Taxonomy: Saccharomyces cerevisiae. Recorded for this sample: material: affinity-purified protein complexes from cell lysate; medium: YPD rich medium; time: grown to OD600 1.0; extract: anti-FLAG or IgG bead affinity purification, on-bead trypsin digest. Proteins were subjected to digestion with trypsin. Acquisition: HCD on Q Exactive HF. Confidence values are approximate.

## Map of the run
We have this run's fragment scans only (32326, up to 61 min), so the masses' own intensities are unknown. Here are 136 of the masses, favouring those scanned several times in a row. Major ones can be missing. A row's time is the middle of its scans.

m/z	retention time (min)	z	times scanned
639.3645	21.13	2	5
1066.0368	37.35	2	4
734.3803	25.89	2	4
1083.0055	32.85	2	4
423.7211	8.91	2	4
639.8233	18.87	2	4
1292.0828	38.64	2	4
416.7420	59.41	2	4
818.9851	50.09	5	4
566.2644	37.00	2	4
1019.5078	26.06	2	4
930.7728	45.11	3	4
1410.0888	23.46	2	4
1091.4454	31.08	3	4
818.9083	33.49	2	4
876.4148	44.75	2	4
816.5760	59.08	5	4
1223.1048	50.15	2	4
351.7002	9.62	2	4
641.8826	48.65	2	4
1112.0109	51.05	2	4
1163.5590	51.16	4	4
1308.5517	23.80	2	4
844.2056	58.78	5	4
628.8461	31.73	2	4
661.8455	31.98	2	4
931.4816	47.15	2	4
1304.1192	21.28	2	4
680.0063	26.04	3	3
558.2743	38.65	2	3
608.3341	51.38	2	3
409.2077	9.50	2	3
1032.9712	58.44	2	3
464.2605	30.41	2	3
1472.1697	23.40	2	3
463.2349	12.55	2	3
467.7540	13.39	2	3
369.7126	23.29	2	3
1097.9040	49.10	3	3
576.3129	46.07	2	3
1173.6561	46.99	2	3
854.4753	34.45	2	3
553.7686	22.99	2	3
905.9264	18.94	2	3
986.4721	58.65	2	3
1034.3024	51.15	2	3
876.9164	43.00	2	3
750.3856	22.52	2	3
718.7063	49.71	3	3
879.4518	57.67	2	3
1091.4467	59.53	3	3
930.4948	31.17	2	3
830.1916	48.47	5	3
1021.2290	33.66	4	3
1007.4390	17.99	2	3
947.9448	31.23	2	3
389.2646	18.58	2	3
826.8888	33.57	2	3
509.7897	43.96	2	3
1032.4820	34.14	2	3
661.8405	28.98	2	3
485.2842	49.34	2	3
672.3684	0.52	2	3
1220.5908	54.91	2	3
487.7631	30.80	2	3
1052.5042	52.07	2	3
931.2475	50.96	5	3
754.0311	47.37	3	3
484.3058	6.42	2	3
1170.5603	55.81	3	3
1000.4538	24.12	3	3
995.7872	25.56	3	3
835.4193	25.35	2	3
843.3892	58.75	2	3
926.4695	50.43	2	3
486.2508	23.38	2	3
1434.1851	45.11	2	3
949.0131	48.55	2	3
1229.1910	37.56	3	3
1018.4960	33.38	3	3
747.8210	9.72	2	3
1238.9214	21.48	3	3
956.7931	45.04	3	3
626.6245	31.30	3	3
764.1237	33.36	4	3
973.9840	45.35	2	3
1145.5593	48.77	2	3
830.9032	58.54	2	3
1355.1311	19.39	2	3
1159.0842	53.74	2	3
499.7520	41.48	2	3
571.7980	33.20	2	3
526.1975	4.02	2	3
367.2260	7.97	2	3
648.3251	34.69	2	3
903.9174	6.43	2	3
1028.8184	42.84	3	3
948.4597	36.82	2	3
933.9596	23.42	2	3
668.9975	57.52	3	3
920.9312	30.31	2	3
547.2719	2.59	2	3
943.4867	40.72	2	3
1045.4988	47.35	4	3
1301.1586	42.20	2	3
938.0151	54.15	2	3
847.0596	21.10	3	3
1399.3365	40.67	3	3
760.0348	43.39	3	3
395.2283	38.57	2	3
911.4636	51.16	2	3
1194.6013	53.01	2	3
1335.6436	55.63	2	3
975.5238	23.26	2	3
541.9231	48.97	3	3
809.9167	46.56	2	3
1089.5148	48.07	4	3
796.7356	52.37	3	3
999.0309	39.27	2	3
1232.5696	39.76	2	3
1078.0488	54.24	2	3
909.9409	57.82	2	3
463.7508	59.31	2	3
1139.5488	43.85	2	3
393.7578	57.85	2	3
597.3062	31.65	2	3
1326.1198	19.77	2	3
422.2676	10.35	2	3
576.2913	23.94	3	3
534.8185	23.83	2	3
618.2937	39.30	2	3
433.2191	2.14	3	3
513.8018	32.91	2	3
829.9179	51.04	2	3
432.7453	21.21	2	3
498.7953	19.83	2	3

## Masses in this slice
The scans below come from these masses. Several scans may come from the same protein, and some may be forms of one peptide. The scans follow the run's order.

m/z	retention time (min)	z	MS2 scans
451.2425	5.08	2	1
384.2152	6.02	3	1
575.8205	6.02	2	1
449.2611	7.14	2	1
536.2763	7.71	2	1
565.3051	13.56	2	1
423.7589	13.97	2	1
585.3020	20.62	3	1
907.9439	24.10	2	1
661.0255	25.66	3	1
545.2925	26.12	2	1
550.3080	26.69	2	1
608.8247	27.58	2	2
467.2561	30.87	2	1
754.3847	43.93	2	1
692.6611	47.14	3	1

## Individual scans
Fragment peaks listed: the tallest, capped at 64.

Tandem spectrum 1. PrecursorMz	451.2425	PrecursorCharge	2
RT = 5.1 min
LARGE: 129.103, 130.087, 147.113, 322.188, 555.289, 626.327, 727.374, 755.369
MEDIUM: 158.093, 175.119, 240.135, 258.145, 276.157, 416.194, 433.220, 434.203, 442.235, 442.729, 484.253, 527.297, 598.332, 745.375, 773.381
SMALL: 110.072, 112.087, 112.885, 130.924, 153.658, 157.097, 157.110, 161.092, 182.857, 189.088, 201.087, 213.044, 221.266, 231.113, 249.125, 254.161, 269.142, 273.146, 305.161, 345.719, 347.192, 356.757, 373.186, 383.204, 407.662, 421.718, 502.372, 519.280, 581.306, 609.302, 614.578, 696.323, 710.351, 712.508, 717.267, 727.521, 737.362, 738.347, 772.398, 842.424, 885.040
Top candidate: RPETAAEK
How sure: secure, 99%
Protein: Large ribosomal subunit protein eL8A (RPL8A, P17076) (or a close relative)
Assigned peaks: {"112.087": "immonium R-NH3", "129.103": "y(1)-H2O", "130.087": "y(1)-NH3", "147.113": "y(1)", "201.087": "int. AE", "254.161": "b(2)", "258.145": "y(2)-H2O", "269.142": "b(5)-H2O^2", "276.157": "y(2)", "347.192": "y(3)", "373.186": "y(7)^2", "383.204": "b(3)", "442.235": "parent-H2O^2", "442.729": "parent-NH3^2", "484.253": "b(4)", "519.280": "y(5)", "527.297": "a(5)", "555.289": "b(5)", "598.332": "a(6)", "609.302": "b(6)-NH3", "626.327": "b(6)", "727.374": "a(7)", "737.362": "b(7)-H2O", "738.347": "b(7)-NH3", "745.375": "y(7)", "755.369": "b(7)"}

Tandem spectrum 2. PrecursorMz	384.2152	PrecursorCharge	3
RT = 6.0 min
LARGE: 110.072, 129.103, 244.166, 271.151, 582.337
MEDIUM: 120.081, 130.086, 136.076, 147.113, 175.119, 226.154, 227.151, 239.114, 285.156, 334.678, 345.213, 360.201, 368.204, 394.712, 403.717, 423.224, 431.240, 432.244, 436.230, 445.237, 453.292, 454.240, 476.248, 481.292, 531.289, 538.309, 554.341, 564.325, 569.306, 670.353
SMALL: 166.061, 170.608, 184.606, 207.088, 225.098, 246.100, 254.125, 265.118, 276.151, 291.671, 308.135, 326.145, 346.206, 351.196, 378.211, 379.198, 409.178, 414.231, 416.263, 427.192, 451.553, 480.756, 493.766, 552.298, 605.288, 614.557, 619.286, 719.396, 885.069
Top candidate: RNPLTHSTPK
How sure: secure, 99%
Protein: Large ribosomal subunit protein eL8A (RPL8A, P17076)
Assigned peaks: {"110.072": "immonium H", "129.103": "y(1)-H2O", "130.086": "y(1)-NH3", "147.113": "y(1)", "184.606": "b(3)^2", "207.088": "int. HS-H2O", "225.098": "int. HS", "226.154": "y(2)-H2O", "239.114": "int. TH", "244.166": "y(2)", "254.125": "b(2)-NH3", "271.151": "b(2)", "276.151": "y(5)-H2O^2", "285.156": "y(5)^2", "291.671": "b(5)^2", "308.135": "int. THS-H2O", "326.145": "int. THS", "345.213": "y(3)", "351.196": "b(6)-H2O^2", "360.201": "b(6)^2", "368.204": "b(3)", "378.211": "parent-H2O^3", "394.712": "b(7)-H2O^2", "403.717": "b(7)^2", "414.231": "y(4)-H2O", "427.192": "int. THST", "432.244": "y(4)", "445.237": "b(8)-H2O^2", "453.292": "a(4)", "454.240": "b(8)^2", "481.292": "b(4)", "493.766": "b(9)-H2O^2", "554.341": "a(5)", "564.325": "b(5)-H2O", "569.306": "y(5)", "582.337": "b(5)", "670.353": "y(6)", "719.396": "b(6)"}

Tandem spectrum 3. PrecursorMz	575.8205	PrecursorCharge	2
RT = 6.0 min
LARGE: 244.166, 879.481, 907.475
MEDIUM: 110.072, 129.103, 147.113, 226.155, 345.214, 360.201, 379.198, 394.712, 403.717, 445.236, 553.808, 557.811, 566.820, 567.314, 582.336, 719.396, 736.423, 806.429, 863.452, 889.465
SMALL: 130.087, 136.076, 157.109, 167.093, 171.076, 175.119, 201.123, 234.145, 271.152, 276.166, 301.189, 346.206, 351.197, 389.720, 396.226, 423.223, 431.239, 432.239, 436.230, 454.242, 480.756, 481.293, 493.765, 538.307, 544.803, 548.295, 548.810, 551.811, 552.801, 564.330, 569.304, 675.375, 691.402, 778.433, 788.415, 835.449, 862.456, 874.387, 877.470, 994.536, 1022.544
Same neutral mass as scan 2, in a different charge state and at about the same time. The peaks in common include that scan's b(6), b(6)^2, b(7)^2, b(8)^2, y(1), y(2), y(3) and y(5).
Top candidate: RNPLTHSTPK
How sure: secure, 99%
Protein: Large ribosomal subunit protein eL8A (RPL8A, P17076)
Assigned peaks: {"110.072": "immonium H", "129.103": "y(1)-H2O", "130.087": "y(1)-NH3", "147.113": "y(1)", "226.155": "y(2)-H2O", "244.166": "y(2)", "271.152": "b(2)", "345.214": "y(3)", "351.197": "b(6)-H2O^2", "360.201": "b(6)^2", "394.712": "b(7)-H2O^2", "403.717": "b(7)^2", "445.236": "b(8)-H2O^2", "454.242": "b(8)^2", "481.293": "b(4)", "493.765": "b(9)-H2O^2", "564.330": "b(5)-H2O", "566.820": "parent-H2O^2", "569.304": "y(5)", "582.336": "b(5)", "691.402": "a(6)", "719.396": "b(6)", "778.433": "a(7)", "788.415": "b(7)-H2O", "806.429": "b(7)", "879.481": "a(8)", "889.465": "b(8)-H2O", "907.475": "b(8)", "994.536": "y(9)"}

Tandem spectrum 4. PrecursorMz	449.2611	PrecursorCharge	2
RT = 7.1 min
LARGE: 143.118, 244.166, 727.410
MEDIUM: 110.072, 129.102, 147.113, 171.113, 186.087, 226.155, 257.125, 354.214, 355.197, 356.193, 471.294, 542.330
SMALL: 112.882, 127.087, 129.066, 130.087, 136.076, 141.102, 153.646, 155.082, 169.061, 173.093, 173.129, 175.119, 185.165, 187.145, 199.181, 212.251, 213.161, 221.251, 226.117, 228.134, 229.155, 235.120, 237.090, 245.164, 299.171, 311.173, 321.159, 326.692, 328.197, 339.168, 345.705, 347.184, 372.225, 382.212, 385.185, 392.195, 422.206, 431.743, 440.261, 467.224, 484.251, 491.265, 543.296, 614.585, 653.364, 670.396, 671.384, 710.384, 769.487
Top candidate: GIGQAVQPK
How sure: secure, 99%
Protein: Large ribosomal subunit protein eL8A (RPL8A, P17076) (or a close relative)
Assigned peaks: {"129.102": "y(1)-H2O", "130.087": "y(1)-NH3", "143.118": "a(2)", "147.113": "y(1)", "171.113": "b(2)", "186.087": "int. GQ", "226.117": "int. QP", "226.155": "y(2)-H2O", "228.134": "b(3)", "244.166": "y(2)", "257.125": "int. GQA", "299.171": "int. IGQ", "328.197": "a(4)", "339.168": "b(4)-NH3", "354.214": "y(3)-H2O", "355.197": "y(3)-NH3", "356.193": "b(4)", "372.225": "y(3)", "440.261": "parent-H2O^2", "471.294": "y(4)", "542.330": "y(5)", "653.364": "y(6)-NH3", "710.384": "y(7)-NH3", "727.410": "y(7)"}

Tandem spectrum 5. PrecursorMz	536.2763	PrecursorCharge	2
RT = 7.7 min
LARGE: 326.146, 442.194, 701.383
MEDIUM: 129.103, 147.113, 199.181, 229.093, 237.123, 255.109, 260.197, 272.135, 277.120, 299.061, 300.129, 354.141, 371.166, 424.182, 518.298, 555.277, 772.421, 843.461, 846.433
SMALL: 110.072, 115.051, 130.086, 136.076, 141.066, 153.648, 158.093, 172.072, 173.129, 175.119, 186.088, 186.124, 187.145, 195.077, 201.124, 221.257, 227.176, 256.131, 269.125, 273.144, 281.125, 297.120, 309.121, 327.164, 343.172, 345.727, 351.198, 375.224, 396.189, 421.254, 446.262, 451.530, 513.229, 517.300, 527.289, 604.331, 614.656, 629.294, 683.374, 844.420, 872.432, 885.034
Top candidate: GGNAAPSAADIK
How sure: secure, 99%
Protein: Large ribosomal subunit protein P2B (RPP2B, P02400)
Assigned peaks: {"115.051": "b(2)", "129.103": "y(1)-H2O", "130.086": "y(1)-NH3", "147.113": "y(1)", "158.093": "int. NA-CO", "172.072": "int. GN", "186.088": "int. NA", "229.093": "b(3)", "256.131": "int. APS", "260.197": "y(2)", "272.135": "a(4)", "300.129": "b(4)", "327.164": "int. AAPS", "343.172": "a(5)", "351.198": "y(7)^2", "354.141": "b(5)-NH3", "371.166": "b(5)", "375.224": "y(3)", "442.194": "int. PSAAD", "446.262": "y(4)", "517.300": "y(5)", "555.277": "int. PSAADI", "604.331": "y(6)", "683.374": "y(7)-H2O", "701.383": "y(7)", "772.421": "y(8)", "843.461": "y(9)"}

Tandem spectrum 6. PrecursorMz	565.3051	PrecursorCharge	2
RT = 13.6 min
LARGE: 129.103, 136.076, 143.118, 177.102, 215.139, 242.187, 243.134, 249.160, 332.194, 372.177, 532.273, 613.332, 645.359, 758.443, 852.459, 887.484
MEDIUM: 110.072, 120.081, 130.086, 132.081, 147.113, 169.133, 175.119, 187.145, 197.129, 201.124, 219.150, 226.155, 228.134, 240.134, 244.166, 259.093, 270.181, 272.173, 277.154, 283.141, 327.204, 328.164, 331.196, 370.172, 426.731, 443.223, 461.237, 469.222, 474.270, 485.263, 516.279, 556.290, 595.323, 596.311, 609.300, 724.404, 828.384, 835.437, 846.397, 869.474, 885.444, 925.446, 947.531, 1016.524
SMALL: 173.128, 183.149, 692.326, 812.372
Top candidate: LEEIIAEGQK
How sure: probable, 90%
Protein: Large ribosomal subunit protein P2B (RPP2B, P02400)
Assigned peaks: {"129.103": "y(1)-H2O", "130.086": "y(1)-NH3", "147.113": "y(1)", "215.139": "a(2)", "243.134": "b(2)", "332.194": "y(3)", "372.177": "b(3)", "443.223": "y(4)-H2O", "461.237": "y(4)", "485.263": "b(4)", "532.273": "y(5)", "645.359": "y(6)", "758.443": "y(7)", "869.474": "y(8)-H2O", "887.484": "y(8)", "1016.524": "y(9)"}

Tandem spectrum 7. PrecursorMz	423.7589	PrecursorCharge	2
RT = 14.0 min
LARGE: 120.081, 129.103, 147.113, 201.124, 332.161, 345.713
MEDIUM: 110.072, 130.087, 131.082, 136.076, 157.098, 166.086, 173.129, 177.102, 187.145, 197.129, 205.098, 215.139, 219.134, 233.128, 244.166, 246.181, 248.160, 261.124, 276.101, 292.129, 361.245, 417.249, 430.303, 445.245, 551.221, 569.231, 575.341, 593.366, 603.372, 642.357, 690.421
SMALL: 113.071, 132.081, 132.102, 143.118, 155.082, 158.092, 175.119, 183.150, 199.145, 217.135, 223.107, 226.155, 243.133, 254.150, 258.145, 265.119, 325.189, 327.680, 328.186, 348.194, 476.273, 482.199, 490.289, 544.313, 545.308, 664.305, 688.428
Top candidate: GVPYAIVK
How sure: secure, 98%
Protein: Large ribosomal subunit protein eL8A (RPL8A, P17076)
Assigned peaks: {"129.103": "a(2)", "130.087": "y(1)-NH3", "136.076": "immonium Y", "147.113": "y(1)", "157.098": "b(2)", "226.155": "a(3)", "246.181": "y(2)", "254.150": "b(3)", "332.161": "int. PYA", "345.713": "y(6)^2", "348.194": "int. YAI", "430.303": "y(4)", "445.245": "int. PYAI", "544.313": "int. PYAIV", "593.366": "y(5)", "690.421": "y(6)"}

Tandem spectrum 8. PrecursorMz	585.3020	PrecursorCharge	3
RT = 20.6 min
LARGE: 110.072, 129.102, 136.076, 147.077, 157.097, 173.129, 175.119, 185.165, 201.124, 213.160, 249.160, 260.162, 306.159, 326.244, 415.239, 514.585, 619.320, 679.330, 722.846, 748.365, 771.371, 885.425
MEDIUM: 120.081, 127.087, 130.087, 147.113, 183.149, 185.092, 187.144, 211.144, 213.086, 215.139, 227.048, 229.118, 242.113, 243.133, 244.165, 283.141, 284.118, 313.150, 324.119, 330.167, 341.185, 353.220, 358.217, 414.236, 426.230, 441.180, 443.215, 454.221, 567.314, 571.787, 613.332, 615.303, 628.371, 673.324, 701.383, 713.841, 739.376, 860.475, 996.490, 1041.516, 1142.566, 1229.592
Top candidate: IVPSGASTGVHEALEMR
How sure: secure, 99%
Protein: Enolase 2 (ENO2, P00925) (or a close relative)
Assigned peaks: {"110.072": "immonium H", "175.119": "y(1)", "185.165": "a(2)", "213.160": "b(2)", "242.113": "int. PSG", "306.159": "y(2)", "313.150": "int. PSGA", "341.185": "int. VPSG", "443.215": "y(7)^2", "514.585": "y(15)^3", "571.787": "y(10)^2", "615.303": "y(11)^2", "619.320": "y(5)", "679.330": "y(13)^2", "713.841": "y(14)-H2O^2", "722.846": "y(14)^2", "748.365": "y(6)", "771.371": "y(15)^2", "885.425": "y(7)", "1041.516": "y(9)", "1142.566": "y(10)", "1229.592": "y(11)"}

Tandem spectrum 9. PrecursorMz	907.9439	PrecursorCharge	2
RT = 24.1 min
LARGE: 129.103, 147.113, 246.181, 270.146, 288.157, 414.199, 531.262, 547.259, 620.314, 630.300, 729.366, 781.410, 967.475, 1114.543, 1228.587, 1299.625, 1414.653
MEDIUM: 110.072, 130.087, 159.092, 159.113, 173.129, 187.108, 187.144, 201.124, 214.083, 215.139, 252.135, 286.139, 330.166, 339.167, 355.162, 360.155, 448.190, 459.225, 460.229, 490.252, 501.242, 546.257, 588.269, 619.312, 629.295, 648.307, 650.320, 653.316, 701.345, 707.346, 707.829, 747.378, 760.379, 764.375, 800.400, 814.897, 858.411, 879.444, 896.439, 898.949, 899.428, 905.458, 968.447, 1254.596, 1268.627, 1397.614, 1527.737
Top candidate: VSTIDANFADKYDEVK
How sure: secure, 99%
Protein: Large ribosomal subunit protein eL8A (RPL8A, P17076) (or a close relative)
Assigned peaks: {"129.103": "y(1)-H2O", "130.087": "y(1)-NH3", "147.113": "y(1)", "159.113": "a(2)", "187.108": "b(2)", "187.144": "int. TI-CO", "215.139": "int. TI", "246.181": "y(2)", "270.146": "b(3)-H2O", "288.157": "b(3)", "330.166": "int. TID", "414.199": "int. IDAN", "490.252": "y(4)", "650.320": "y(11)^2", "653.316": "y(5)", "701.345": "b(7)", "707.829": "y(12)^2", "764.375": "y(13)^2", "781.410": "y(6)", "814.897": "y(14)^2", "858.411": "y(15)^2", "896.439": "y(7)", "899.428": "parent-NH3^2", "967.475": "y(8)", "1114.543": "y(9)", "1228.587": "y(10)", "1299.625": "y(11)", "1397.614": "y(12)-NH3", "1414.653": "y(12)", "1527.737": "y(13)"}

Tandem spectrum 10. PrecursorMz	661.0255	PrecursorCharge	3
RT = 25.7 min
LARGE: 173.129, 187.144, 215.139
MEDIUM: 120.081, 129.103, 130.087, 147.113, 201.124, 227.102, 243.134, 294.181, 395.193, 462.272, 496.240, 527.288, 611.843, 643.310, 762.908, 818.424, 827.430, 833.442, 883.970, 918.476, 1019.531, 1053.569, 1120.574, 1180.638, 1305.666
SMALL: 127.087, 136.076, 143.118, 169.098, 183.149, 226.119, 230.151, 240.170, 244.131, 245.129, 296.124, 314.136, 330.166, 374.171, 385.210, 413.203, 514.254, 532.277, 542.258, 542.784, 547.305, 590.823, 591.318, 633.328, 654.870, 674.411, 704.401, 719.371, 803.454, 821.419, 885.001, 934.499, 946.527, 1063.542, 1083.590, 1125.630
Top candidate: TIIETDKPHIELEPAFK
How sure: secure, 99%
Protein: Rab GDP-dissociation inhibitor (GDI1, P39958)
Assigned peaks: {"120.081": "immonium F", "129.103": "y(1)-H2O", "130.087": "y(1)-NH3", "147.113": "y(1)", "169.098": "int. PA", "187.144": "a(2)", "215.139": "b(2)", "227.102": "int. EP", "243.134": "int. IE", "244.131": "int. DK", "294.181": "y(2)", "462.272": "y(4)", "590.823": "y(10)^2", "591.318": "y(5)", "654.870": "y(11)^2", "704.401": "y(6)", "719.371": "int. PHIELE", "762.908": "y(13)^2", "818.424": "y(14)-H2O^2", "827.430": "y(14)^2", "833.442": "y(7)", "883.970": "y(15)^2", "946.527": "y(8)", "1083.590": "y(9)", "1180.638": "y(10)"}

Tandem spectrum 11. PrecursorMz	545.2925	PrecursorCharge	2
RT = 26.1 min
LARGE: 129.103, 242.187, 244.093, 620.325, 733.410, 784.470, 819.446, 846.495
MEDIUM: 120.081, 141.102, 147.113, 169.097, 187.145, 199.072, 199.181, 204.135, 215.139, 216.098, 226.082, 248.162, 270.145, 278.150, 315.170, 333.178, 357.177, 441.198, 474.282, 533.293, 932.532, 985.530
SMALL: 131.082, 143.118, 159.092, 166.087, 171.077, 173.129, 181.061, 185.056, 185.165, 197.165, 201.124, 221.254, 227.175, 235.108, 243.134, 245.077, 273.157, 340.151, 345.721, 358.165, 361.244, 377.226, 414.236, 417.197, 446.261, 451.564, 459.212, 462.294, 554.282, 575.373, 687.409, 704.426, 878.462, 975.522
Top candidate: NELLSSLEGK
How sure: secure, 99%
Protein: Large ribosomal subunit protein P2B (RPP2B, P02400)
Assigned peaks: {"129.103": "y(1)-H2O", "147.113": "y(1)", "204.135": "y(2)", "216.098": "a(2)", "226.082": "b(2)-H2O", "244.093": "b(2)", "315.170": "y(3)-H2O", "333.178": "y(3)", "340.151": "b(3)-NH3", "357.177": "b(3)", "417.197": "int. SSLE", "446.261": "y(4)", "533.293": "y(5)", "620.325": "y(6)", "733.410": "y(7)", "846.495": "y(8)"}

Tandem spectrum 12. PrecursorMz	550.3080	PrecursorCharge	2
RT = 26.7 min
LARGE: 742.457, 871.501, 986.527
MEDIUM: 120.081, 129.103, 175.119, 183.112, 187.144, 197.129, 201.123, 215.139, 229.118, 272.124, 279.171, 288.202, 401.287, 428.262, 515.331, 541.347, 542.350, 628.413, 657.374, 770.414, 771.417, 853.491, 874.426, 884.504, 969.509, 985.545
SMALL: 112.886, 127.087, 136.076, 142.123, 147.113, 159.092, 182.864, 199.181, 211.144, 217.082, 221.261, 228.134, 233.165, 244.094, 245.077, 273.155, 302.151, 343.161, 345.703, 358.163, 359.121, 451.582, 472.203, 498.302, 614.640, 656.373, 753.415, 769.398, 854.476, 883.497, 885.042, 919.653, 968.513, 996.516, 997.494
Top candidate: IDENLNLLR
How sure: secure, 99%
Protein: Dihydroorotate dehydrogenase (fumarate) (URA1, P28272)
Assigned peaks: {"175.119": "y(1)", "201.123": "a(2)", "217.082": "int. DE-CO", "228.134": "int. NL", "229.118": "b(2)", "244.094": "int. EN", "245.077": "int. DE", "288.202": "y(2)", "358.163": "b(3)", "359.121": "int. DEN", "401.287": "y(3)", "472.203": "b(4)", "498.302": "y(4)-NH3", "515.331": "y(4)", "628.413": "y(5)", "742.457": "y(6)", "853.491": "y(7)-H2O", "854.476": "y(7)-NH3", "871.501": "y(7)", "968.513": "y(8)-H2O", "969.509": "y(8)-NH3", "986.527": "y(8)"}

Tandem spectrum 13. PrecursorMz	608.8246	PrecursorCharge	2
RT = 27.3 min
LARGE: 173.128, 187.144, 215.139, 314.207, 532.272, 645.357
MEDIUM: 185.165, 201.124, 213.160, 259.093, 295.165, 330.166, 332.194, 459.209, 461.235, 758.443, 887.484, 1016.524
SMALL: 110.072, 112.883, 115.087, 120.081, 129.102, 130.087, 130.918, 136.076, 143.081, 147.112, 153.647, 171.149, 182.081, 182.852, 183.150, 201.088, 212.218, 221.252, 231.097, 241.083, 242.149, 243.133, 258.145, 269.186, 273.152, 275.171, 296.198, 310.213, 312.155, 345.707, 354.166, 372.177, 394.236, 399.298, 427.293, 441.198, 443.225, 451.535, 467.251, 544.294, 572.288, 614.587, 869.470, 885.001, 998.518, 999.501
Against scan 6, this peptide measures about 87.04 Da heavier. Recurring here: that scan's y(1), y(3), y(4), y(5), y(6), y(7), y(8) and y(9). Moved by the same mass: scan 6's b(2) to 330.166 (b(3) here), b(3) to 459.209 (b(4) here), b(4) to 572.288 (b(5) here).
Top candidate: SLEEIIAEGQK
How sure: secure, 99%
Protein: Large ribosomal subunit protein P2B (RPP2B, P02400)
Assigned peaks: {"129.102": "y(1)-H2O", "130.087": "y(1)-NH3", "147.112": "y(1)", "173.128": "a(2)", "201.088": "int. AE", "201.124": "b(2)", "215.139": "int. LE-CO", "231.097": "int. EE-CO", "241.083": "int. EE-H2O", "243.133": "int. LE", "258.145": "y(2)-NH3", "259.093": "int. EE", "275.171": "y(2)", "312.155": "b(3)-H2O", "330.166": "b(3)", "332.194": "y(3)", "354.166": "int. LEE-H2O", "372.177": "int. LEE", "441.198": "b(4)-H2O", "443.225": "y(4)-H2O", "459.209": "b(4)", "461.235": "y(4)", "532.272": "y(5)", "544.294": "a(5)", "572.288": "b(5)", "645.357": "y(6)", "758.443": "y(7)", "869.470": "y(8)-H2O", "887.484": "y(8)", "998.518": "y(9)-H2O", "999.501": "y(9)-NH3", "1016.524": "y(9)"}

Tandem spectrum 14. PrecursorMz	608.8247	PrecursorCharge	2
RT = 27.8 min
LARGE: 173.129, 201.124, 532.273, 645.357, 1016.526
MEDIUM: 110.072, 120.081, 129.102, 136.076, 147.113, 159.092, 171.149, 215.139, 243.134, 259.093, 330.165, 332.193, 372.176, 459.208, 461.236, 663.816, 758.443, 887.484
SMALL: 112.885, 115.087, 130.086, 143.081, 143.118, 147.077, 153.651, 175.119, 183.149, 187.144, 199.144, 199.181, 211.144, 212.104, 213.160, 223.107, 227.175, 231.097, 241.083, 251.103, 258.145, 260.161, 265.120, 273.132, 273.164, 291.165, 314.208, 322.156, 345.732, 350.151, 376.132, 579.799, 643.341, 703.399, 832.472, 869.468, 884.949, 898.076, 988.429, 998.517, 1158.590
Same precursor as scan 13. Shared peaks include scan 13's y(1), y(3), y(4), y(5), y(6), y(7), y(8) and y(9).
Top candidate: SLEEIIAEGQK
How sure: secure, 99%
Protein: Large ribosomal subunit protein P2B (RPP2B, P02400)
Assigned peaks: {"129.102": "y(1)-H2O", "130.086": "y(1)-NH3", "147.113": "y(1)", "173.129": "a(2)", "199.181": "int. II-CO", "201.124": "b(2)", "215.139": "int. LE-CO", "227.175": "int. II", "231.097": "int. EE-CO", "241.083": "int. EE-H2O", "243.134": "int. LE", "258.145": "y(2)-NH3", "259.093": "int. EE", "330.165": "b(3)", "332.193": "y(3)", "372.176": "int. LEE", "459.208": "b(4)", "461.236": "y(4)", "532.273": "y(5)", "645.357": "y(6)", "758.443": "y(7)", "869.468": "y(8)-H2O", "887.484": "y(8)", "998.517": "y(9)-H2O", "1016.526": "y(9)"}

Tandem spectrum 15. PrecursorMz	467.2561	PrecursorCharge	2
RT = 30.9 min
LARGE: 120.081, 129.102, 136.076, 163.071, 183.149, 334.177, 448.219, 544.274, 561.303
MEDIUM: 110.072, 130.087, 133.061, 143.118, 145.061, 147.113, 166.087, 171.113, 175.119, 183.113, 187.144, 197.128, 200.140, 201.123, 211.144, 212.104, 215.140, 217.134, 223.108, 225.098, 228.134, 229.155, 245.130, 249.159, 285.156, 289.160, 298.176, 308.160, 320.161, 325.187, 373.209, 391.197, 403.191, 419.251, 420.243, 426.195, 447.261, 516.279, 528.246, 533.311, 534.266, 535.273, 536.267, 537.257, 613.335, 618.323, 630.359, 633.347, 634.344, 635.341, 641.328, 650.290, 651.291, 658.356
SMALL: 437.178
Top candidate: YLLNGGSPI
How sure: uncertain, 40%
Lower-ranked matches: anything else (uncertain, 60%)
Protein: Long-chain-fatty-acid--CoA ligase 1 (FAA1, P30624), if the peptide is right
Assigned peaks: {"136.076": "immonium Y", "211.144": "y(2)-H2O", "229.155": "y(2)", "249.159": "a(2)", "298.176": "y(3)-H2O", "373.209": "y(4)", "533.311": "a(5)", "544.274": "y(6)", "561.303": "b(5)", "618.323": "b(6)"}

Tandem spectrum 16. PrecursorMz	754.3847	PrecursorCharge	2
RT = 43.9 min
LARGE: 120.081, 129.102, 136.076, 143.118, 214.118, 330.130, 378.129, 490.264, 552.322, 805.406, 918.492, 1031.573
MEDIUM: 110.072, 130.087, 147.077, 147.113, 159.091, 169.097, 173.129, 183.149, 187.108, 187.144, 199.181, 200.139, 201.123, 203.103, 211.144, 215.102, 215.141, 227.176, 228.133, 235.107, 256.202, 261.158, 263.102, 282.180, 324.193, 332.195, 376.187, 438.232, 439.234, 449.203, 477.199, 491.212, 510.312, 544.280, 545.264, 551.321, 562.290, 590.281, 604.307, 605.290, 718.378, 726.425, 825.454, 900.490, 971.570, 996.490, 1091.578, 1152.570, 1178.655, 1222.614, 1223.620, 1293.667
Top candidate: VDDFLLSLDGTANK
How sure: favoured, 65%
Lower-ranked matches: VDDFLISLDGTANK (outside chance, 30%)
Protein: Enolase 2 (ENO2, P00925) (or a close relative)
Assigned peaks (top candidate): {"120.081": "immonium F", "129.102": "y(1)-H2O", "130.087": "y(1)-NH3", "147.113": "y(1)", "173.129": "int. LS-CO", "187.108": "a(2)", "199.181": "int. LL-CO", "201.123": "int. LS", "215.102": "b(2)", "227.176": "int. LL", "235.107": "int. DF-CO", "261.158": "y(2)", "263.102": "int. DF", "330.130": "b(3)", "332.195": "y(3)", "376.187": "int. DFL", "378.129": "int. DDF", "449.203": "a(4)", "477.199": "b(4)", "490.264": "y(5)", "491.212": "int. DDFL", "562.290": "a(5)", "590.281": "b(5)", "605.290": "y(6)", "718.378": "y(7)", "805.406": "y(8)", "900.490": "y(9)-H2O", "918.492": "y(9)", "1031.573": "y(10)", "1178.655": "y(11)", "1293.667": "y(12)"}

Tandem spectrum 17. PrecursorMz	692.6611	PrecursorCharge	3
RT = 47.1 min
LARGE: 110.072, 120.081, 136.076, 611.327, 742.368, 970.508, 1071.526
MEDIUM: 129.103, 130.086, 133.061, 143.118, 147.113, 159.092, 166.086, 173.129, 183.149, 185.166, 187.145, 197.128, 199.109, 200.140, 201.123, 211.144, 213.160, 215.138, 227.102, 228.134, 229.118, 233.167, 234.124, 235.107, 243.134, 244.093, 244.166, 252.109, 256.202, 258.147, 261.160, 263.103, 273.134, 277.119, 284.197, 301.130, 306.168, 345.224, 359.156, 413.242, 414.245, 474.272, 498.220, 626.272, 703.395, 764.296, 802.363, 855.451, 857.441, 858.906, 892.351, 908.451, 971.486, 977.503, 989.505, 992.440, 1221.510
Top candidate: HYNSFDQLTDIMHEIGR
How sure: secure, 99%
Protein: Long-chain-fatty-acid--CoA ligase 1 (FAA1, P30624)
Assigned peaks: {"110.072": "immonium H", "120.081": "immonium F", "136.076": "immonium Y", "273.134": "a(2)", "301.130": "b(2)", "306.168": "y(5)^2", "345.224": "y(3)", "474.272": "y(4)", "611.327": "y(5)", "742.368": "y(6)", "764.296": "b(6)", "855.451": "y(7)", "892.351": "b(7)", "1071.526": "y(9)", "1221.510": "b(10)"}

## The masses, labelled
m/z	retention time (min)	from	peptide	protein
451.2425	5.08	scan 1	RPETAAEK	RPL8A (or a close relative)
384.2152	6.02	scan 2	RNPLTHSTPK	RPL8A
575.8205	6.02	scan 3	RNPLTHSTPK	RPL8A
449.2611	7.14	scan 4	GIGQAVQPK	RPL8A (or a close relative)
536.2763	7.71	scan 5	GGNAAPSAADIK	RPP2B
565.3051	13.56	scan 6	LEEIIAEGQK	RPP2B
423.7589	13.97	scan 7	GVPYAIVK	RPL8A
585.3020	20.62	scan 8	IVPSGASTGVHEALEMR	ENO2 (or a close relative)
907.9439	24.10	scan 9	VSTIDANFADKYDEVK	RPL8A (or a close relative)
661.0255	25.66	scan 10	TIIETDKPHIELEPAFK	GDI1
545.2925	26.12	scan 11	NELLSSLEGK	RPP2B
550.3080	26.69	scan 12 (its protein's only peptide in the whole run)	IDENLNLLR	URA1 (rests on one peptide)
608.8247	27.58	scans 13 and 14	SLEEIIAEGQK	RPP2B
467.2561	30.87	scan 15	YLLNGGSPI (only a guess)	FAA1, if the peptide is right
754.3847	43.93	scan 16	VDDFLLSLDGTANK (I or L uncertain)	ENO2 (or a close relative)
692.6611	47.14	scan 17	HYNSFDQLTDIMHEIGR	FAA1

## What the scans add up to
- Scans 1, 2, 3, 4, 7 and 9: 5 peptides of Large ribosomal subunit protein eL8A (RPL8A, P17076). These scans cover residues 23-32, 35-43, 98-105, 174-181 and 215-230 of its 256 residues. 3 of the peptides could also come from a close relative.
- Scans 5, 6, 11, 13 and 14: 4 peptides of Large ribosomal subunit protein P2B (RPP2B, P02400). These scans cover residues 13-24, 40-49 and 51-61 of its 110 residues.
- Scans 8 and 16: 2 peptides of Enolase 2 (ENO2, P00925). These scans cover residues 34-50 and 90-103 of its 437 residues. Each could also come from a close relative.